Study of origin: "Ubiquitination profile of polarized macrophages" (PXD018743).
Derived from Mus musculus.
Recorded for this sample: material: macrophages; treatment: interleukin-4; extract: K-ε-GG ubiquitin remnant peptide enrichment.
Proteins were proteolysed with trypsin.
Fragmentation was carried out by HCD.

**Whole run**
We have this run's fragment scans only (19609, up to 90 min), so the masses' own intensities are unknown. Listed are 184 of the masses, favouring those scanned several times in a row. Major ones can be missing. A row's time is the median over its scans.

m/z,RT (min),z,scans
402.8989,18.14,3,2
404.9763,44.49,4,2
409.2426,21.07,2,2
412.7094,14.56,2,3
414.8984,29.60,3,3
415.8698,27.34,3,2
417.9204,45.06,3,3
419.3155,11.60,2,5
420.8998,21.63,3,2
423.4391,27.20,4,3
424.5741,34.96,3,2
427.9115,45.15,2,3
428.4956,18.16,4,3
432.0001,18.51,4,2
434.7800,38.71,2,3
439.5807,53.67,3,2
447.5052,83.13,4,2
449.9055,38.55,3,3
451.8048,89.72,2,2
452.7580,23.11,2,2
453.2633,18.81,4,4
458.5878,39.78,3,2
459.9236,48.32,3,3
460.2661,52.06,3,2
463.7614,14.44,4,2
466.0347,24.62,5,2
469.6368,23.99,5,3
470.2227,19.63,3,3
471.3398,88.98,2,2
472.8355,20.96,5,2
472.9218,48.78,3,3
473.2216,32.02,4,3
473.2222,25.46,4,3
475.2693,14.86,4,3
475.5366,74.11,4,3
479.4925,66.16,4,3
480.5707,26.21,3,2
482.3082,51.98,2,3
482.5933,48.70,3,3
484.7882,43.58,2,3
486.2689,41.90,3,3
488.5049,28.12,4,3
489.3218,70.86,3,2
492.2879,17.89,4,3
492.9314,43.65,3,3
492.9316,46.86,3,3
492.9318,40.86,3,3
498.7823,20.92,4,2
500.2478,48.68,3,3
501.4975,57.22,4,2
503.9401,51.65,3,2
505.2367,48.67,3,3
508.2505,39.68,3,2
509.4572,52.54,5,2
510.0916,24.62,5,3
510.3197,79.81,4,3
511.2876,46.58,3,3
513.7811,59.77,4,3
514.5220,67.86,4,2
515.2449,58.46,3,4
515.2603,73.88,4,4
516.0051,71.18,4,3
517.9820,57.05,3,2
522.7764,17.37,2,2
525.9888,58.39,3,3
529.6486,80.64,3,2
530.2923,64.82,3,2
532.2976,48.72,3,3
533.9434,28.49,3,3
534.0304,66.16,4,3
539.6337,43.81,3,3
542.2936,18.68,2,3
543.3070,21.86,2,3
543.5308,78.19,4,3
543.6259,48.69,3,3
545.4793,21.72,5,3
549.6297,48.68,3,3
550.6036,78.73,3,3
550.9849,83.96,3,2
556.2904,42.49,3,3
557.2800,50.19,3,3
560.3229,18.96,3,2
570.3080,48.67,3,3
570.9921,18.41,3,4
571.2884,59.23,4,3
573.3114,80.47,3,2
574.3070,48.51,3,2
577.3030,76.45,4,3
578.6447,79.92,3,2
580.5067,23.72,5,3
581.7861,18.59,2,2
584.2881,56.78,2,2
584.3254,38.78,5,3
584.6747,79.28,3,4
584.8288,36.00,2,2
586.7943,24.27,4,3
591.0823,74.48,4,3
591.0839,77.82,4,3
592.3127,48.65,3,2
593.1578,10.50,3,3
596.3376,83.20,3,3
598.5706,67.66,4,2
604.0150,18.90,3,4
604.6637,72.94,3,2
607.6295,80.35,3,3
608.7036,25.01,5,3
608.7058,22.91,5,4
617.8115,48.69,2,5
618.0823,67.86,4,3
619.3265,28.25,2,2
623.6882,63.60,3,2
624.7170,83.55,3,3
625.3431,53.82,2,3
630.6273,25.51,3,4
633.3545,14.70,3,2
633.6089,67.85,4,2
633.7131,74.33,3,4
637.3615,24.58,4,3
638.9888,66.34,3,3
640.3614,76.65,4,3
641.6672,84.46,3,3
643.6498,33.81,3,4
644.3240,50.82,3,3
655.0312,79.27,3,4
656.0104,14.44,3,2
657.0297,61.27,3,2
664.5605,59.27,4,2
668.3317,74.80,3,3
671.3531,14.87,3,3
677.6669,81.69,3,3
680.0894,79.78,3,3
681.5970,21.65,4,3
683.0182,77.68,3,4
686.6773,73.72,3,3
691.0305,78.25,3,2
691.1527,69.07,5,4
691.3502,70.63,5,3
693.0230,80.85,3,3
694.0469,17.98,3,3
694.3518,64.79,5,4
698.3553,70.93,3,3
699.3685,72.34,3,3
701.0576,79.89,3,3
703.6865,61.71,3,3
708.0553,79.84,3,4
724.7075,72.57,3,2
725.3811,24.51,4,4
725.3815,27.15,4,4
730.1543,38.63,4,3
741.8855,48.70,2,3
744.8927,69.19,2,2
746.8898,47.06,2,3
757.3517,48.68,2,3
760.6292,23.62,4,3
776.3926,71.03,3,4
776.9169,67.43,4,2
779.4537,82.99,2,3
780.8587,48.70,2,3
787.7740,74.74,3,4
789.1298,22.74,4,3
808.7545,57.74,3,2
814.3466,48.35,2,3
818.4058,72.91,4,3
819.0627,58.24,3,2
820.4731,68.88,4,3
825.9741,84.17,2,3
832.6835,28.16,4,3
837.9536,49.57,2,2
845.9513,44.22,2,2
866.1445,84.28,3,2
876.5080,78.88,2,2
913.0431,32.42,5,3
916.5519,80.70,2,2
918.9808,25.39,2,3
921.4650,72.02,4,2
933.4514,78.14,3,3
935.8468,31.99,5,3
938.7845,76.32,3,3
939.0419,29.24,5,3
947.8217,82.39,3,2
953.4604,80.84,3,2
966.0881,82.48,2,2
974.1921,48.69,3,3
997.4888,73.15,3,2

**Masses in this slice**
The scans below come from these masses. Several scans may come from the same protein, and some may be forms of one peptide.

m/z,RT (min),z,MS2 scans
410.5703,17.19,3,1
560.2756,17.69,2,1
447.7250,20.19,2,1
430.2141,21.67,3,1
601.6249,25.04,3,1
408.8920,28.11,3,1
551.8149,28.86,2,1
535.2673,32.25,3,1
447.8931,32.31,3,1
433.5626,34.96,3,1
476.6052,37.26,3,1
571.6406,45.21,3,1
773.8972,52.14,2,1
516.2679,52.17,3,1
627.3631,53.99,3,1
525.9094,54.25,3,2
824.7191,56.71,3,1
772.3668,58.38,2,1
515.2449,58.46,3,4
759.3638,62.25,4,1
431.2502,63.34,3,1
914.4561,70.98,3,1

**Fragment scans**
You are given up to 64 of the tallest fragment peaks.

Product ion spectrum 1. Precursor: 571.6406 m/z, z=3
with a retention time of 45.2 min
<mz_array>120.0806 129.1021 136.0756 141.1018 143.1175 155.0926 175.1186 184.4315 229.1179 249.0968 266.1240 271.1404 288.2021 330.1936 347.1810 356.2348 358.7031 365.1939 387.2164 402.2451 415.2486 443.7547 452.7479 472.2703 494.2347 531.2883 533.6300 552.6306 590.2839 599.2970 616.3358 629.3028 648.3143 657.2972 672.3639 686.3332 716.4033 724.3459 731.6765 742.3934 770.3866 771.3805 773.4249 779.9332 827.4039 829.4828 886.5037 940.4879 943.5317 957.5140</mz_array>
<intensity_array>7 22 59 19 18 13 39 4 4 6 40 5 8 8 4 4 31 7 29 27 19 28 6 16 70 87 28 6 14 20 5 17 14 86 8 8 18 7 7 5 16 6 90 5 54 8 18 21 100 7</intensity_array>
Interpreted peaks: [(943.5317, "y7"), (773.4249, "y5"), (531.2883, "y4"), (657.2972, "b5"), (494.2347, "b4"), (136.0756, "immonium Y"), (827.4039, "b7"), (266.1240, "b2"), (175.1186, "y1"), (387.2164, "y5^2+"), (443.7547, "y6^2+"), (402.2451, "y3"), (940.4879, "b8"), (886.5037, "y6"), (629.3028, "a5"), (770.3866, "b6"), (472.2703, "y7^2+"), (288.2021, "y2"), (365.1939, "b3"), (249.0968, "b2-17"), (347.1810, "b3-18"), (229.1179, "int. VE")]
Matches: {"HQVEYLGLK[GG]ENIR": 0.99}

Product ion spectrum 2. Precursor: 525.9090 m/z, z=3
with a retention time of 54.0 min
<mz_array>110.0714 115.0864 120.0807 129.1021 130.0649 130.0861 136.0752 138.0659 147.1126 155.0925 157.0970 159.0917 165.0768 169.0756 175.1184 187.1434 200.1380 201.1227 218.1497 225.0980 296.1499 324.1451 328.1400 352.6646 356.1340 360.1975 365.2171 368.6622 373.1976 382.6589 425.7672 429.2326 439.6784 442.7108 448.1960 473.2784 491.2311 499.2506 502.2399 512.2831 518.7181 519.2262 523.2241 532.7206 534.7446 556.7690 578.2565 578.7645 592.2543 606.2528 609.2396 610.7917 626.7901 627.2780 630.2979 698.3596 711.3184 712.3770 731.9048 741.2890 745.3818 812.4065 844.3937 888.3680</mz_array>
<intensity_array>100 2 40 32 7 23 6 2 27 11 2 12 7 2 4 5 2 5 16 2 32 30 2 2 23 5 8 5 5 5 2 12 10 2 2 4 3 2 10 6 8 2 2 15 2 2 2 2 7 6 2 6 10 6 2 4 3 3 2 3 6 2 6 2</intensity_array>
Interpreted peaks: none
Matches: no confident match

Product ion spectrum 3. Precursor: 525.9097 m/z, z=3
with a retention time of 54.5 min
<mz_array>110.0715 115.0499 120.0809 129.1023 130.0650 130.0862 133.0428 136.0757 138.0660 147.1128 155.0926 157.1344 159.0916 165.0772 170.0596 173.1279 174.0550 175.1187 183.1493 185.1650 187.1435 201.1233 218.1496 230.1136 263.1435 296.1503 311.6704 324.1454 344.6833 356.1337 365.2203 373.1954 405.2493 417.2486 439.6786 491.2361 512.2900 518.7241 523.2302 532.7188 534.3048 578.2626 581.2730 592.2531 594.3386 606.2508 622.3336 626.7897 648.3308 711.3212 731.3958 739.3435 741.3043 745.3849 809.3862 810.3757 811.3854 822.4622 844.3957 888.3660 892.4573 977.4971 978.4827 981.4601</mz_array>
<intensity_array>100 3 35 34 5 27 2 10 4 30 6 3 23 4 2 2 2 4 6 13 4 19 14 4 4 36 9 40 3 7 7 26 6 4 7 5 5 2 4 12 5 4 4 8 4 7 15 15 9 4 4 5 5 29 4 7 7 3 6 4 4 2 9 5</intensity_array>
Interpreted peaks: [(110.0715, "immonium H"), (324.1454, "b2"), (296.1503, "a2"), (120.0809, "immonium F"), (129.1023, "y1-18"), (147.1128, "y1"), (130.0862, "y1-17"), (159.0916, "immonium W"), (201.1233, "y2-17"), (626.7897, "y10^2+"), (218.1496, "y2"), (532.7188, "b8^2+"), (365.2203, "y3"), (606.2508, "b9^2+"), (844.3957, "y6"), (491.2361, "y7^2+"), (981.4601, "y7"), (512.2900, "y4"), (578.2626, "y9^2+"), (711.3212, "y11-17^2+")]
Matches: {"HWPSSHNW[Dioxidation]FFAK": 0.80, "other": 0.20}

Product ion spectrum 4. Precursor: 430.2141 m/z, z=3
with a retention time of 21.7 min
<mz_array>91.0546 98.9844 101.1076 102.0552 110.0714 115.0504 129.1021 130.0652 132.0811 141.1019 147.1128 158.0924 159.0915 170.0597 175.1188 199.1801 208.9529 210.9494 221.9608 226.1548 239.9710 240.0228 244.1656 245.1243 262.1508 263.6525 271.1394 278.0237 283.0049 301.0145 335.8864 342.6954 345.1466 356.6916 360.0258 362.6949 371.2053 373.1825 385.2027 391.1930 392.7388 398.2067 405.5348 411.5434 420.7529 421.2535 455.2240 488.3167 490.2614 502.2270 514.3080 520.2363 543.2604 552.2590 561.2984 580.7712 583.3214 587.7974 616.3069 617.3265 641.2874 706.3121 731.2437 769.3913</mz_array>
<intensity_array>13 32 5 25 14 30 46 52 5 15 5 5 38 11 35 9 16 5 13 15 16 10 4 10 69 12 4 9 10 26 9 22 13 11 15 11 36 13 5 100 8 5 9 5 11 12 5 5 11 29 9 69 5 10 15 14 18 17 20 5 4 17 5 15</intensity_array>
Interpreted peaks: [(391.1930, "y3"), (520.2363, "y4"), (262.1508, "y2"), (159.0915, "immonium W"), (175.1188, "y1"), (502.2270, "y4-18"), (102.0552, "immonium E"), (583.3214, "b4"), (706.3121, "y5"), (226.1548, "b2"), (769.3913, "b5"), (580.7712, "y8^2+"), (345.1466, "y5-17^2+"), (373.1825, "y3-18"), (245.1243, "y2-17"), (455.2240, "int. PK[GG]D"), (385.2027, "b5^2+"), (101.1076, "a1"), (158.0924, "y1-17")]
Matches: {"KPK[GG]DWEESR": 0.99}

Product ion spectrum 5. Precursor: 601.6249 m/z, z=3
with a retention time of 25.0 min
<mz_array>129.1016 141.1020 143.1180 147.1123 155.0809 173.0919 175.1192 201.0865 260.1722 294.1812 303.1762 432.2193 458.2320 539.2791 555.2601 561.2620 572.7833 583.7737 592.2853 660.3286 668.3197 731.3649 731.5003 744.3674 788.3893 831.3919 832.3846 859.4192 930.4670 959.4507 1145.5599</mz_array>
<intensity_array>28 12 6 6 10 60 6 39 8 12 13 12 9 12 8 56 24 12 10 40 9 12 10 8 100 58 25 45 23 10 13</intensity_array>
Interpreted peaks: [(788.3893, "y7"), (173.0919, "a2"), (561.2620, "y4"), (859.4192, "y8"), (660.3286, "y5"), (201.0865, "b2"), (930.4670, "y9"), (303.1762, "y2"), (1145.5599, "y11"), (731.3649, "y6"), (432.2193, "y3"), (458.2320, "int. K[GG]SQ"), (175.1192, "y1")]
Matches: {"AETGGK[GG]SQAAGAVEEQR": 0.99}

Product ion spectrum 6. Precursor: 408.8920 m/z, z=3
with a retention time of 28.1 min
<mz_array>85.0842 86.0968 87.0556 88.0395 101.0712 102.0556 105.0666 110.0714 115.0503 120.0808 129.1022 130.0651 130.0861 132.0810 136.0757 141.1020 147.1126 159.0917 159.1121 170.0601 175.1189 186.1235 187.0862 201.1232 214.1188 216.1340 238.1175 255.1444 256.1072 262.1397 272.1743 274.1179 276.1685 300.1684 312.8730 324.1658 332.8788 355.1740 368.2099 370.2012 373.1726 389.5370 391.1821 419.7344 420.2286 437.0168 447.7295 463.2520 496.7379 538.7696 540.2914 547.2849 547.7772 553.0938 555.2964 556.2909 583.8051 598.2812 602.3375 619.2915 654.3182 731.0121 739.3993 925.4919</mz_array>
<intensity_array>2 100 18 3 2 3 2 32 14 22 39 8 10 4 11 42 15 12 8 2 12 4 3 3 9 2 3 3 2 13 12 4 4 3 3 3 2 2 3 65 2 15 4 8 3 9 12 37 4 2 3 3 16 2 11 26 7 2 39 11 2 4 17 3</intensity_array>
Interpreted peaks: [(86.0968, "immonium L/I"), (370.2012, "y5^2+"), (602.3375, "y4"), (463.2520, "y7^2+"), (110.0714, "immonium H"), (556.2909, "y8^2+"), (739.3993, "y5"), (547.7772, "y8-17^2+"), (272.1743, "a2"), (175.1189, "y1"), (159.0917, "immonium W"), (419.7344, "y6^2+"), (274.1179, "int. WS"), (925.4919, "y7"), (300.1684, "b2"), (547.2849, "y8-18^2+"), (324.1658, "int. SVH"), (101.0712, "immonium Q"), (256.1072, "int. WS-18")]
Matches: {"LWSVHGQK[GG]R": 0.99}

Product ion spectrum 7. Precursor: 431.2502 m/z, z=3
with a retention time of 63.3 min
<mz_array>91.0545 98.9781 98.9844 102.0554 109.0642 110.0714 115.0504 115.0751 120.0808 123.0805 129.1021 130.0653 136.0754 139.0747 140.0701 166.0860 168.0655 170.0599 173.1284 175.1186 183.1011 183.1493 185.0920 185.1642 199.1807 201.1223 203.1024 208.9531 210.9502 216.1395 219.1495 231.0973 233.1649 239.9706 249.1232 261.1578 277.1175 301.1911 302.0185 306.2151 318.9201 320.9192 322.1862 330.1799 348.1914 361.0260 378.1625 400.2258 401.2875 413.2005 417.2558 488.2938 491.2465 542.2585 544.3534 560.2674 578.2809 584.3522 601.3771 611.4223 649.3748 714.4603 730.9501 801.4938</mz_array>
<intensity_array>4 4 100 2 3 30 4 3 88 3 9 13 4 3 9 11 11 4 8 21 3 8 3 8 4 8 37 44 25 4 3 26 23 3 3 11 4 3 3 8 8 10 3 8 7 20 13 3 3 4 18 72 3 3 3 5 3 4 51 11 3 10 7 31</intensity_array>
Interpreted peaks: [(120.0808, "immonium F"), (488.2938, "y3"), (601.3771, "y4"), (203.1024, "a2"), (801.4938, "y6"), (231.0973, "b2"), (233.1649, "int. FL-28"), (175.1186, "y1"), (417.2558, "y2"), (378.1625, "b3"), (261.1578, "int. FL"), (714.4603, "y5"), (330.1799, "int. FLS-18"), (173.1284, "int. LS-28"), (201.1223, "int. LS"), (348.1914, "int. FLS"), (560.2674, "b5-18"), (584.3522, "y4-17"), (277.1175, "int. EF"), (301.1911, "y4^2+"), (578.2809, "b5"), (491.2465, "b4"), (249.1232, "int. EF-28"), (400.2258, "y2-17"), (102.0554, "immonium E")]
Matches: {"TEFLSLLAK[GG]R": 0.99}

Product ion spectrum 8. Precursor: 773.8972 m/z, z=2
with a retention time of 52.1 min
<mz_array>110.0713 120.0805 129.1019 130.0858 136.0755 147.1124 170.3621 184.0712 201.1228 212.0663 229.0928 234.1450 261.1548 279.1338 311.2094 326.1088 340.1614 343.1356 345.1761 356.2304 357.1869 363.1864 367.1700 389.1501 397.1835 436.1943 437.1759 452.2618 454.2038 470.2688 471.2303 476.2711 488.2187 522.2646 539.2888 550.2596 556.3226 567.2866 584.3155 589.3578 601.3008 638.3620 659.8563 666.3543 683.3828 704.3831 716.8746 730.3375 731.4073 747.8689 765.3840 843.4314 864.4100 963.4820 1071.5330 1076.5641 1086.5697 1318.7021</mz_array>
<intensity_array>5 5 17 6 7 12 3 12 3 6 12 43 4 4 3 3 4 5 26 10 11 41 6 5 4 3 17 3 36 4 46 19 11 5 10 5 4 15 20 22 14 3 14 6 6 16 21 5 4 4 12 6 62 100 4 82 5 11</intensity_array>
Interpreted peaks: [(963.4820, "y8"), (1076.5641, "y9"), (864.4100, "y7"), (471.2303, "b3"), (234.1450, "y2"), (363.1864, "y3"), (454.2038, "b3-17"), (345.1761, "y3-18"), (589.3578, "y5"), (716.8746, "y11^2+"), (584.3155, "b4"), (476.2711, "y4"), (129.1019, "y1-18"), (704.3831, "y6"), (567.2866, "b4-17"), (659.8563, "y10^2+"), (229.0928, "b2"), (765.3840, "p-17^2+"), (147.1124, "y1"), (488.2187, "int. IVC[Carbamidomethyl]D"), (357.1869, "int. NK[GG]"), (1318.7021, "y10"), (356.2304, "int. K[GG]I"), (130.0858, "y1-17"), (683.3828, "b5"), (212.0663, "b2-17"), (666.3543, "b5-17"), (389.1501, "int. C[Carbamidomethyl]DL"), (1071.5330, "b8"), (470.2688, "int. NK[GG]I"), (556.3226, "a4")]
Matches: {"NNK[GG]IVC[Carbamidomethyl]DLIESK": 0.99}

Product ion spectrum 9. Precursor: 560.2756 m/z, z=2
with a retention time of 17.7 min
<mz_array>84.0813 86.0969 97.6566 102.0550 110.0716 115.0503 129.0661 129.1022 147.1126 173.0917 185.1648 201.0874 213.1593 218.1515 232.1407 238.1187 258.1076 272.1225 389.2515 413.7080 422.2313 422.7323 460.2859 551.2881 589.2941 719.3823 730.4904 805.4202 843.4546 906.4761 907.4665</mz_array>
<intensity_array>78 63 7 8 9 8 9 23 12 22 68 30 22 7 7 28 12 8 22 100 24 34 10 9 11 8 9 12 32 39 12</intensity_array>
Interpreted peaks: [(84.0813, "immonium K-17"), (201.0874, "b2"), (129.1022, "y1-18"), (389.2515, "y2"), (173.0917, "a2"), (147.1126, "y1"), (460.2859, "y3"), (719.3823, "y5"), (272.1225, "b3"), (102.0550, "immonium E")]
Matches: {"AEAEQMAK[GG]K": 0.95}

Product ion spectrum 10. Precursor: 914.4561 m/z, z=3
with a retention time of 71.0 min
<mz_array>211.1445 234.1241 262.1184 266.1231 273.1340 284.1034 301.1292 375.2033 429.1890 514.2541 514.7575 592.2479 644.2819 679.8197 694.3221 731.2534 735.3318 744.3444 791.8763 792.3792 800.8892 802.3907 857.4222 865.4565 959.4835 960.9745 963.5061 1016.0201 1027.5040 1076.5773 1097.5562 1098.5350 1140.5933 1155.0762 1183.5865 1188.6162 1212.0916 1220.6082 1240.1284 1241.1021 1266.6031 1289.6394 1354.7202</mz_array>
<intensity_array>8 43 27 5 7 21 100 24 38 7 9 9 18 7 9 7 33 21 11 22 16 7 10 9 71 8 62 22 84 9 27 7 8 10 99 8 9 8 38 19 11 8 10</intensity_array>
Interpreted peaks: [(1183.5865, "y19^2+"), (959.4835, "y15^2+"), (234.1241, "a2"), (1240.1284, "y20^2+"), (262.1184, "b2"), (1097.5562, "y17^2+"), (375.2033, "b3"), (1016.0201, "y16^2+"), (1155.0762, "y18^2+"), (865.4565, "y13^2+")]
Matches: {"NFIGDYIGMEERPELQQFVGK[GG]R with an M+1 precursor": 0.90}

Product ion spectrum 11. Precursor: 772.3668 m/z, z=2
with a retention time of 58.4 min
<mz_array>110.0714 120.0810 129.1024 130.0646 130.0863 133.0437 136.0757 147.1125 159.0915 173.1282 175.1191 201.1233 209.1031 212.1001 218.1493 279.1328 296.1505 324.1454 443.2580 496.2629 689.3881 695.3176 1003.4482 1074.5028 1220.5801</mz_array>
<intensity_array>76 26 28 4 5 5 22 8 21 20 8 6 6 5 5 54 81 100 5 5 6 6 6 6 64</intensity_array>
Interpreted peaks: [(324.1454, "b2"), (296.1505, "a2"), (110.0714, "immonium H"), (1220.5801, "y10"), (129.1024, "y1-18"), (120.0810, "immonium F"), (159.0915, "immonium W"), (147.1125, "y1"), (695.3176, "y11-17^2+"), (201.1233, "y2-17"), (130.0863, "y1-17"), (218.1493, "y2")]
Matches: {"HWPSSHNWFFAK": 0.90}

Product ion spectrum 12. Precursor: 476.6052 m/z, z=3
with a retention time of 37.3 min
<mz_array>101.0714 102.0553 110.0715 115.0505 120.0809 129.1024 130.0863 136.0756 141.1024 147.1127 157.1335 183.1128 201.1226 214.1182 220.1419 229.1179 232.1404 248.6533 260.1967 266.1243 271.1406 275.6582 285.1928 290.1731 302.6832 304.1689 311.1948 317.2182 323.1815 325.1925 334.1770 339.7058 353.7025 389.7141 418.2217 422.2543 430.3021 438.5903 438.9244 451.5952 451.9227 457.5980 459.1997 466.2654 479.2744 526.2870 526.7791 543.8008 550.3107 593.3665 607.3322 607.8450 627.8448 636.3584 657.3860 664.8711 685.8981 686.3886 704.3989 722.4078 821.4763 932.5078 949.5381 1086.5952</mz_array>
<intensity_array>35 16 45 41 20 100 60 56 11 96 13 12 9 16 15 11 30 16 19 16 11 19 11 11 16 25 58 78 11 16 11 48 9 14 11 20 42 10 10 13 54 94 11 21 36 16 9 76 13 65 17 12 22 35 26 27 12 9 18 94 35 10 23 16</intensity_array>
Interpreted peaks: [(129.1024, "y1-18"), (147.1127, "y1"), (722.4078, "y6"), (317.2182, "y3"), (543.8008, "y9^2+"), (593.3665, "y5"), (130.0863, "y1-17"), (136.0756, "immonium Y"), (110.0715, "immonium H"), (430.3021, "y4"), (479.2744, "b3"), (101.0714, "immonium Q"), (821.4763, "y7"), (664.8711, "y10^2+"), (304.1689, "b4^2+"), (949.5381, "y8"), (466.2654, "y8-18^2+"), (260.1967, "y2"), (704.3989, "y6-18"), (607.3322, "b4"), (266.1243, "int. HQ"), (1086.5952, "y9"), (102.0553, "immonium E"), (418.2217, "b6^2+"), (229.1179, "int. VE"), (334.1770, "int. YLG"), (932.5078, "y8-17"), (201.1226, "int. VE-28"), (353.7025, "b5^2+")]
Matches: {"VK[GG]HQVEYLGLK": 0.99}

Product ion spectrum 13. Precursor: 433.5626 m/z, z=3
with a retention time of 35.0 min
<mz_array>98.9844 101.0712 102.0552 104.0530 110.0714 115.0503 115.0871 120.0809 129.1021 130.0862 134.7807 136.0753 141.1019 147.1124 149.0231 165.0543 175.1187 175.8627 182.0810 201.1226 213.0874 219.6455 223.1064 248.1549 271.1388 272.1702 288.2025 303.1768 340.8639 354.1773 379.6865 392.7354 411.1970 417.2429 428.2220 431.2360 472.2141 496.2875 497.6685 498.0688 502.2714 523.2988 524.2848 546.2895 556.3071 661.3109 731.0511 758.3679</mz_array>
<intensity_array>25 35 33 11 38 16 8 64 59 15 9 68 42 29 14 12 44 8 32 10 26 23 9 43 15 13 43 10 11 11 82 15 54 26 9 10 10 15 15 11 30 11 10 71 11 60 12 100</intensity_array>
Interpreted peaks: [(758.3679, "y6"), (379.6865, "y6^2+"), (546.2895, "y4"), (661.3109, "y5"), (411.1970, "b3-17"), (175.1187, "y1"), (288.2025, "y2"), (101.0712, "a1"), (102.0552, "immonium E"), (417.2429, "y3"), (213.0874, "int. PD"), (523.2988, "b4-18"), (524.2848, "b4-17"), (428.2220, "b3")]
Matches: {"QGK[GG]IPDEELR": 0.99}

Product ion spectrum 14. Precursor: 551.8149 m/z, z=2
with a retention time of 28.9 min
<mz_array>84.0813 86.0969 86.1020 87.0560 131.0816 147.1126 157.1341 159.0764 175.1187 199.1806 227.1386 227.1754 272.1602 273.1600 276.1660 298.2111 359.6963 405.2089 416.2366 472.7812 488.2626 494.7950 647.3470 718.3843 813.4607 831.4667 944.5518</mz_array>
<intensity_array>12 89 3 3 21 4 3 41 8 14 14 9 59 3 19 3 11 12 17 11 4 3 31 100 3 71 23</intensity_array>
Interpreted peaks: [(718.3843, "y5"), (86.0969, "immonium L/I"), (831.4667, "y6"), (272.1602, "b3"), (159.0764, "b2"), (647.3470, "y4"), (944.5518, "y7"), (131.0816, "a2"), (276.1660, "y2"), (416.2366, "y6^2+"), (199.1806, "int. LL-28"), (405.2089, "y3"), (472.7812, "y7^2+"), (359.6963, "y5^2+"), (227.1754, "int. LL"), (175.1187, "y1"), (813.4607, "y6-18"), (298.2111, "int. ALL")]
Matches: {"SALLAK[GG]ETR": 0.99}

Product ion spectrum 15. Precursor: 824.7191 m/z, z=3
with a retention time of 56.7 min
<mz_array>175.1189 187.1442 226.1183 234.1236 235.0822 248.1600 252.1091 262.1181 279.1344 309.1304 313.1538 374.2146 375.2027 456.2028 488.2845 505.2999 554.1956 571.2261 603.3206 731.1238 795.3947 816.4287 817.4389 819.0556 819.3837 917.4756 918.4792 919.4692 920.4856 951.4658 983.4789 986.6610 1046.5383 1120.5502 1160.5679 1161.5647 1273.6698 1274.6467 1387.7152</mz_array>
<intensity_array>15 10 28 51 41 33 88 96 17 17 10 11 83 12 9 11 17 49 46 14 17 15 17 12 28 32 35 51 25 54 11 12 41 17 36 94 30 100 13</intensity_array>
Interpreted peaks: [(252.1091, "b2"), (951.4658, "y17^2+"), (919.4692, "y17-64^2+"), (571.2261, "b5"), (235.0822, "b2-17"), (248.1600, "y2"), (554.1956, "b5-17"), (795.3947, "y14^2+"), (309.1304, "b3"), (1120.5502, "y10"), (456.2028, "b4"), (983.4789, "y9"), (505.2999, "y5")]
Matches: {"NHGFDPQSPLC[Carbamidomethyl]VHIM[Oxidation]MSGTVTK": 0.50, "NHGFDPQSPLC[Carbamidomethyl]VHIMM[Oxidation]SGTVTK": 0.40}

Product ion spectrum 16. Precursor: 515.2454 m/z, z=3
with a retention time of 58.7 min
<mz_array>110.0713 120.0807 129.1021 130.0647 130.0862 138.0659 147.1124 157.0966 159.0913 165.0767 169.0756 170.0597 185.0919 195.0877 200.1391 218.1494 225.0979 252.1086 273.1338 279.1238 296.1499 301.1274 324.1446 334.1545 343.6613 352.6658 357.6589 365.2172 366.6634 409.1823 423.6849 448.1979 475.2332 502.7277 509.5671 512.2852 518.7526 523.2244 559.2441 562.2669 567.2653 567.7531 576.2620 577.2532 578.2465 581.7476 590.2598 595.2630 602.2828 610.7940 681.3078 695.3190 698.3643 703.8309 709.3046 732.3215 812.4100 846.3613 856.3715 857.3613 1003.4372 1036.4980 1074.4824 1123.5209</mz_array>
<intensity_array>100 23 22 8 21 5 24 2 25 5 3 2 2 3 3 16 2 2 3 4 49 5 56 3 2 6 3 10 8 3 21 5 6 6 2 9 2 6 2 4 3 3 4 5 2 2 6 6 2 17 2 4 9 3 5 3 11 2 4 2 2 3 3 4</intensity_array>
Same neutral mass as scan 11, in a different charge state and at about the same time. Recurring here: that scan's b2, y1 and y2.
Interpreted peaks: [(110.0713, "immonium H"), (324.1446, "b2"), (296.1499, "a2"), (159.0913, "immonium W"), (147.1124, "y1"), (120.0807, "immonium F"), (129.1021, "y1-18"), (423.6849, "b7^2+"), (130.0862, "y1-17"), (610.7940, "y10^2+"), (218.1494, "y2"), (812.4100, "y6"), (365.2172, "y3"), (698.3643, "y5"), (512.2852, "y4"), (366.6634, "b6^2+"), (523.2244, "int. PSSHN"), (590.2598, "b9^2+"), (475.2332, "y7^2+"), (595.2630, "b5"), (577.2532, "b5-18"), (709.3046, "int. PSSHNW"), (448.1979, "int. NWF"), (301.1274, "int. NW"), (562.2669, "y9^2+"), (695.3190, "y11-17^2+"), (1123.5209, "y9"), (200.1391, "y2-18"), (334.1545, "int. WF"), (732.3215, "b6"), (1036.4980, "y8"), (273.1338, "int. NW-28"), (567.2653, "a5"), (409.1823, "int. PSSH"), (357.6589, "b6-18^2+"), (703.8309, "y11^2+"), (846.3613, "b7"), (185.0919, "int. PS"), (518.7526, "y8^2+"), (252.1086, "int. HN"), (157.0966, "int. PS-28"), (602.2828, "y10-17^2+"), (509.5671, "p-17^3+"), (581.7476, "b9-17^2+"), (225.0979, "int. SH")]
Matches: {"HWPSSHNWFFAK": 0.99}

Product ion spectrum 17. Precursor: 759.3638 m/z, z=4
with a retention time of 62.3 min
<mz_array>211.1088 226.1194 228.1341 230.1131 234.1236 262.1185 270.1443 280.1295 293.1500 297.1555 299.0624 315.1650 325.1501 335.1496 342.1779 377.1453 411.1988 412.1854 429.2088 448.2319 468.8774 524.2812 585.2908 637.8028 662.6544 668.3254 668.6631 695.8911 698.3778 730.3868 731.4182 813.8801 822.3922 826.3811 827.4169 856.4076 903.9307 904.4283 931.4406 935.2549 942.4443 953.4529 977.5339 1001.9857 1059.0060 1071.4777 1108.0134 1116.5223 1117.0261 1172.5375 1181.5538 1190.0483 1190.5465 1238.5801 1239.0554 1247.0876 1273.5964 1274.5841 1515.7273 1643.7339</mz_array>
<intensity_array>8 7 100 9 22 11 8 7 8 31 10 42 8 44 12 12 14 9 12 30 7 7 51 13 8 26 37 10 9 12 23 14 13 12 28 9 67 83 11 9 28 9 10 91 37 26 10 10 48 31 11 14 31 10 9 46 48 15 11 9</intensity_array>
Interpreted peaks: [(228.1341, "b2"), (1001.9857, "y15^2+"), (904.4283, "y13^2+ isotope"), (903.9307, "y13^2+"), (585.2908, "y4"), (1273.5964, "y10"), (1247.0876, "y19^2+"), (335.1496, "y2"), (315.1650, "int. INS"), (1059.0060, "y16^2+"), (668.6631, "y15^3+ isotope"), (297.1555, "int. INS-18"), (1190.5465, "y18^2+ isotope"), (1172.5375, "y9"), (448.2319, "y3"), (827.4169, "y6"), (942.4443, "y7"), (1071.4777, "y8"), (668.3254, "y15^3+"), (234.1236, "int. NF-28"), (411.1988, "b4-18"), (1190.0483, "y18^2+"), (813.8801, "y12-17^2+"), (822.3922, "y12^2+"), (377.1453, "int. NFD"), (730.3868, "int. PVYQK[GG]"), (342.1779, "b3"), (429.2088, "b4"), (1515.7273, "y11"), (1181.5538, "y18-17^2+"), (262.1185, "int. NF"), (1116.5223, "y17^2+"), (1108.0134, "y17-17^2+"), (1238.5801, "y19-17^2+"), (412.1854, "b4-17"), (953.4529, "y14^2+"), (698.3778, "y5"), (211.1088, "b2-17"), (325.1501, "b3-17"), (293.1500, "y4^2+"), (524.2812, "b5-18")]
Matches: {"NINSINFDNPVYQK[GG]TTEDELHIC[Carbamidomethyl]R": 0.99}

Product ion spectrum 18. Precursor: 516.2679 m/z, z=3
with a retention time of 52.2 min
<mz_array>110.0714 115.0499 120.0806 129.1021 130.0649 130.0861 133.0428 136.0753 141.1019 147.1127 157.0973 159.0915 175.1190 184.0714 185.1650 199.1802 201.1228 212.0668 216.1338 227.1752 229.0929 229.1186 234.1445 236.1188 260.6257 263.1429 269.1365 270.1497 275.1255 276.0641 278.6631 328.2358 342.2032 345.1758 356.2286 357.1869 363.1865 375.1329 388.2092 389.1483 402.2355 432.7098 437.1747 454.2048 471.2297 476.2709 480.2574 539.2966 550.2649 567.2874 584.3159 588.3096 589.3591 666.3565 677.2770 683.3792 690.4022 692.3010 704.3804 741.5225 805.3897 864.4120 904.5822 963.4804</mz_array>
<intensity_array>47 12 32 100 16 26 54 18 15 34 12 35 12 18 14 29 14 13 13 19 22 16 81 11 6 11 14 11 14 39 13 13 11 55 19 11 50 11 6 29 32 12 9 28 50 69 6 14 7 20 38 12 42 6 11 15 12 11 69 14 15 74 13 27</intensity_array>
Same neutral mass as scan 8, in a different charge state and at about the same time. The peaks in common include scan 8's y1, y2, y3, y4, y5, y6, y7 and y8.
Interpreted peaks: [(129.1021, "y1-18"), (234.1445, "y2"), (864.4120, "y7"), (704.3804, "y6"), (476.2709, "y4"), (345.1758, "y3-18"), (133.0428, "immonium C(cam)"), (471.2297, "b3"), (363.1865, "y3"), (589.3591, "y5"), (276.0641, "int. C[Carbamidomethyl]D"), (584.3159, "b4"), (147.1127, "y1"), (199.1802, "int. LI-28"), (389.1483, "int. C[Carbamidomethyl]DL"), (454.2048, "b3-17"), (963.4804, "y8"), (130.0861, "y1-17"), (229.0929, "b2"), (567.2874, "b4-17"), (356.2286, "int. K[GG]I"), (227.1752, "int. LI"), (229.1186, "int. DL"), (683.3792, "b5"), (201.1228, "int. DL-28"), (212.0668, "b2-17"), (216.1338, "y2-18"), (328.2358, "int. K[GG]I-28"), (432.7098, "y7^2+"), (375.1329, "int. VC[Carbamidomethyl]D"), (357.1869, "int. NK[GG]"), (342.2032, "int. DLI"), (236.1188, "b3^2+"), (666.3565, "b5-17")]
Matches: {"NNK[GG]IVC[Carbamidomethyl]DLIESK": 0.99}

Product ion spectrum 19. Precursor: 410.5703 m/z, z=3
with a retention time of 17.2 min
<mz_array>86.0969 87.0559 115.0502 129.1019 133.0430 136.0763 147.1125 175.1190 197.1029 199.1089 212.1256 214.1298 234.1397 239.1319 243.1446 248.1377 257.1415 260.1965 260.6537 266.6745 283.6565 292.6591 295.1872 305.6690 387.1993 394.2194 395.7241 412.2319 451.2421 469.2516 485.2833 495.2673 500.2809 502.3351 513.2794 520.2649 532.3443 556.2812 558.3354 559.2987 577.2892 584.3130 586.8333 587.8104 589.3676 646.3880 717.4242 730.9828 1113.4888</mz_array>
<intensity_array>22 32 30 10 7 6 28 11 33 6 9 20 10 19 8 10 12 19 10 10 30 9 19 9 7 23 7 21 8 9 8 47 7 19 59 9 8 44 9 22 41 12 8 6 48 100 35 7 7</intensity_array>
Interpreted peaks: [(646.3880, "y5"), (513.2794, "b5"), (589.3676, "y4"), (495.2673, "b5-18"), (717.4242, "y6"), (197.1029, "b2-17"), (283.6565, "b6-18^2+"), (147.1125, "y1"), (394.2194, "b4-18"), (86.0969, "immonium L/I"), (412.2319, "b4"), (214.1298, "b2"), (295.1872, "y4^2+"), (260.1965, "y2"), (502.3351, "y3"), (257.1415, "b5^2+"), (584.3130, "b6"), (248.1377, "b5-18^2+"), (129.1019, "y1-18"), (292.6591, "b6^2+"), (485.2833, "a5"), (586.8333, "y10^2+"), (387.1993, "int. GSK[GG]"), (500.2809, "y9-17^2+"), (199.1089, "int. PT")]
Matches: {"GRPTTAGSK[GG]IK": 0.99}

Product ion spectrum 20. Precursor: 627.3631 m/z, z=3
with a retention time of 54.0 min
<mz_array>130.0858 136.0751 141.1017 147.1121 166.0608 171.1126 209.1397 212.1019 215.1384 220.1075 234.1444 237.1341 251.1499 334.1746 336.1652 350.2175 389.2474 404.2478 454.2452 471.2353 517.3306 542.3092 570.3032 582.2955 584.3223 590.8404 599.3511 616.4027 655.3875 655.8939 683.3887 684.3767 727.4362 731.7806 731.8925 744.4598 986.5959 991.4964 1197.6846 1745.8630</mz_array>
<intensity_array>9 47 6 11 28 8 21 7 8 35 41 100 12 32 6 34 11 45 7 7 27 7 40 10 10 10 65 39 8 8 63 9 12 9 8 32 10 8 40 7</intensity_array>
Interpreted peaks: [(237.1341, "b2"), (599.3511, "y10^2+"), (683.3887, "b6"), (136.0751, "immonium Y"), (404.2478, "y4"), (234.1444, "y2"), (1197.6846, "y10"), (570.3032, "b5"), (616.4027, "y6"), (350.2175, "b3"), (334.1746, "int. IGY"), (744.4598, "y7"), (517.3306, "y5"), (209.1397, "a2"), (251.1499, "int. HI"), (727.4362, "y7-17"), (147.1121, "y1"), (590.8404, "y10-17^2+"), (986.5959, "y8"), (582.2955, "int. PNK[GG]Q"), (130.0858, "y1-17"), (655.8939, "y11^2+"), (655.3875, "a6"), (171.1126, "int. IG"), (212.1019, "int. PN"), (471.2353, "int. HIGY"), (542.3092, "y9-17^2+")]
Matches: {"VHIGYLPNK[GG]QVLGLSK": 0.99}

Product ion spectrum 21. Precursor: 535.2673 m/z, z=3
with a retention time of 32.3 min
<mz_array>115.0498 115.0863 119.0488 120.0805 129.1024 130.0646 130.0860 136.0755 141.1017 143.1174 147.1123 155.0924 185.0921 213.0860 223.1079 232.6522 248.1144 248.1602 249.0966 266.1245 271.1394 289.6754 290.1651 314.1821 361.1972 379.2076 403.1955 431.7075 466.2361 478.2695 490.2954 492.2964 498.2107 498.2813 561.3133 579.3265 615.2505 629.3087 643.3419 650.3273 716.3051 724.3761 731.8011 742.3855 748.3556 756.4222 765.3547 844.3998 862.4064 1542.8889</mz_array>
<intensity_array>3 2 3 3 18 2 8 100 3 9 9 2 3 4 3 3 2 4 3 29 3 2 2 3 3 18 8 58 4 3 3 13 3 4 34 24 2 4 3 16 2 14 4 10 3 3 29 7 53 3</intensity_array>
Interpreted peaks: [(136.0755, "immonium Y"), (431.7075, "y6^2+"), (862.4064, "y6"), (561.3133, "b5-18"), (266.1245, "b2"), (765.3547, "y5"), (579.3265, "b5"), (379.2076, "b3"), (129.1024, "y1-18"), (650.3273, "y4"), (724.3761, "b6-18"), (492.2964, "b4"), (742.3855, "b6"), (147.1123, "y1"), (130.0860, "y1-17"), (844.3998, "y6-18"), (213.0860, "int. PD"), (248.1602, "y2"), (490.2954, "y3"), (185.0921, "int. PD-28"), (249.0966, "b2-17"), (361.1972, "b3-18"), (716.3051, "int. PDC[Carbamidomethyl]K[GG]T"), (615.2505, "int. PDC[Carbamidomethyl]K[GG]"), (290.1651, "b5^2+"), (248.1144, "b2-18")]
Matches: {"HQIISYPDC[Carbamidomethyl]K[GG]TK": 0.99}

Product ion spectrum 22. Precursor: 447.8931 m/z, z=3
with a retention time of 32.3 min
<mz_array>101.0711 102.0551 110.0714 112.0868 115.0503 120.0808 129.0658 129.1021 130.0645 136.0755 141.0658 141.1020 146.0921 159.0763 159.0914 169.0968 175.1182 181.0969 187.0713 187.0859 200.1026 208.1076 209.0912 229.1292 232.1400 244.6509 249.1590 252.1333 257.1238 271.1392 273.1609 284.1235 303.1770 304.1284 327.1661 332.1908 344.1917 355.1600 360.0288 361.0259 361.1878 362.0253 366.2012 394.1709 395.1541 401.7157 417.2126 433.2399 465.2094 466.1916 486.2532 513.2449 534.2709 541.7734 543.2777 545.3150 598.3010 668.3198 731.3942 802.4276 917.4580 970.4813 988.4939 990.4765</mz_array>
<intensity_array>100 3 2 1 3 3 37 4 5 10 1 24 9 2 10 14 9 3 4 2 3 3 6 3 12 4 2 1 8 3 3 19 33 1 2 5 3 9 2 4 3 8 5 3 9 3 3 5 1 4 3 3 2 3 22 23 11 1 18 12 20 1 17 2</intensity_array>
Interpreted peaks: [(101.0711, "a2"), (129.0658, "b2"), (303.1770, "y3"), (141.1020, "int. PA-28"), (545.3150, "y4"), (543.2777, "y9^2+"), (917.4580, "y7"), (284.1235, "int. PAD"), (731.3942, "y5"), (988.4939, "y8"), (169.0968, "int. PA"), (802.4276, "y6"), (232.1400, "y2"), (598.3010, "y10-18^2+"), (159.0914, "immonium W"), (355.1600, "int. PADA"), (175.1182, "y1"), (257.1238, "b3"), (366.2012, "y5^2+"), (187.0713, "int. AD"), (200.1026, "int. AQ"), (273.1609, "y4^2+"), (229.1292, "a3"), (401.7157, "y6^2+"), (534.2709, "y9-18^2+"), (159.0763, "int. AD-28"), (970.4813, "y8-18"), (112.0868, "immonium R-17")]
Matches: {"GAQPADAWK[GG]AGR": 0.99}

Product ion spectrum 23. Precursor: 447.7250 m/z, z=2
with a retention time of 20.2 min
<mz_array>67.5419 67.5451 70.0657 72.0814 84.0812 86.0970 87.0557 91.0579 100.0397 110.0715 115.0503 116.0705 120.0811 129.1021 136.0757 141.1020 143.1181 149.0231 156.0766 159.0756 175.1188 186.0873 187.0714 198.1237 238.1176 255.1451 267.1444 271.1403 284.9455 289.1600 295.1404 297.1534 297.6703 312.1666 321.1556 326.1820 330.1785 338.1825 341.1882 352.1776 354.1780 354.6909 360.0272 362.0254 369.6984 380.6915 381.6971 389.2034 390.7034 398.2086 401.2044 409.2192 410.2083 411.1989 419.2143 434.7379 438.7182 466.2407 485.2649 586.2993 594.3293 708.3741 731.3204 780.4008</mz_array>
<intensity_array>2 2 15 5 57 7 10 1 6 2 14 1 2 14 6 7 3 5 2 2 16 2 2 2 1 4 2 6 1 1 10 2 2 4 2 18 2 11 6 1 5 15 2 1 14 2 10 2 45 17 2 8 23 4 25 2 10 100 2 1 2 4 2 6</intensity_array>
Interpreted peaks: [(466.2407, "y4"), (398.2086, "y6^2+"), (175.1188, "y1"), (354.6909, "y5^2+"), (338.1825, "y2"), (438.7182, "p-18^2+"), (409.2192, "y3"), (136.0757, "immonium Y"), (100.0397, "b1"), (411.1989, "b3-18"), (708.3741, "y5"), (187.0714, "b2"), (321.1556, "y2-17"), (159.0756, "a2"), (389.2034, "y6-18^2+")]
Matches: {"[Acetyl]-GSK[GG]GAYR": 0.99}

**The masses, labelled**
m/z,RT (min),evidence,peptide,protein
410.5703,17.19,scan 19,GRPTTAGSK[GG]IK,Myo1e
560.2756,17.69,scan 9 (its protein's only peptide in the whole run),AEAEQMAK[GG]K,Flot1 (rests on one peptide)
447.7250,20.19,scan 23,[Acetyl]-GSK[GG]GAYR,Myo1e
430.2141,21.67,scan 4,KPK[GG]DWEESR,Myo1e
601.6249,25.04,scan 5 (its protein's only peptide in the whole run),AETGGK[GG]SQAAGAVEEQR,Kti12 (rests on one peptide)
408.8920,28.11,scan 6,LWSVHGQK[GG]R,Cdc45
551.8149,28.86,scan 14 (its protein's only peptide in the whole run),SALLAK[GG]ETR,Rgs18 (rests on one peptide)
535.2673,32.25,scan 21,HQIISYPDC[Carbamidomethyl]K[GG]TK,Vps13b
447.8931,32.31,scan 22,GAQPADAWK[GG]AGR,Gch1
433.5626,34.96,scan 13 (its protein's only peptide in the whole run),QGK[GG]IPDEELR,Sh3gl1 (or a close relative) (rests on one peptide)
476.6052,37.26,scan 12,VK[GG]HQVEYLGLK,Myo1e
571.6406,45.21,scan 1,HQVEYLGLK[GG]ENIR,Myo1e
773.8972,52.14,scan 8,NNK[GG]IVC[Carbamidomethyl]DLIESK,Myo1e
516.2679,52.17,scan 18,NNK[GG]IVC[Carbamidomethyl]DLIESK,Myo1e
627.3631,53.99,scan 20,VHIGYLPNK[GG]QVLGLSK,Gch1
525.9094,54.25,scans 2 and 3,HWPSSHNW[Dioxidation]FFAK (uncertain),"Creg1, if the peptide is right"
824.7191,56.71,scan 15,NHGFDPQSPLC[Carbamidomethyl]VHIM[Oxidation]MSGTVTK (site uncertain),Creg1
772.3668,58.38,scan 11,HWPSSHNWFFAK,Creg1
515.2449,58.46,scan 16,HWPSSHNWFFAK,Creg1
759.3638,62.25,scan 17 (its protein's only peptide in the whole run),NINSINFDNPVYQK[GG]TTEDELHIC[Carbamidomethyl]R,Ldlr (rests on one peptide)
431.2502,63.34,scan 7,TEFLSLLAK[GG]R,Myo1e
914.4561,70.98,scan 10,NFIGDYIGMEERPELQQFVGK[GG]R with an M+1 precursor,Myo1e

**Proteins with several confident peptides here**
- Scans 1, 4, 7, 8, 10, 12, 18, 19 and 23: 8 peptides of Unconventional myosin-Ie (Myo1e, E9Q634). These scans cover residues 2-8, 442-453, 556-566, 594-617, 740-761 and 851-860 of its 1107 residues.
- Scans 11, 15 and 16: 2 peptides of Protein CREG1 (Creg1, O88668). These scans cover residues 137-158 and 180-191 of its 220 residues. Scan 3 may belong here too.
- Scans 20 and 22: 2 peptides of GTP cyclohydrolase 1 (Gch1, Q05915). These scans cover residues 37-48 and 143-158 of its 241 residues.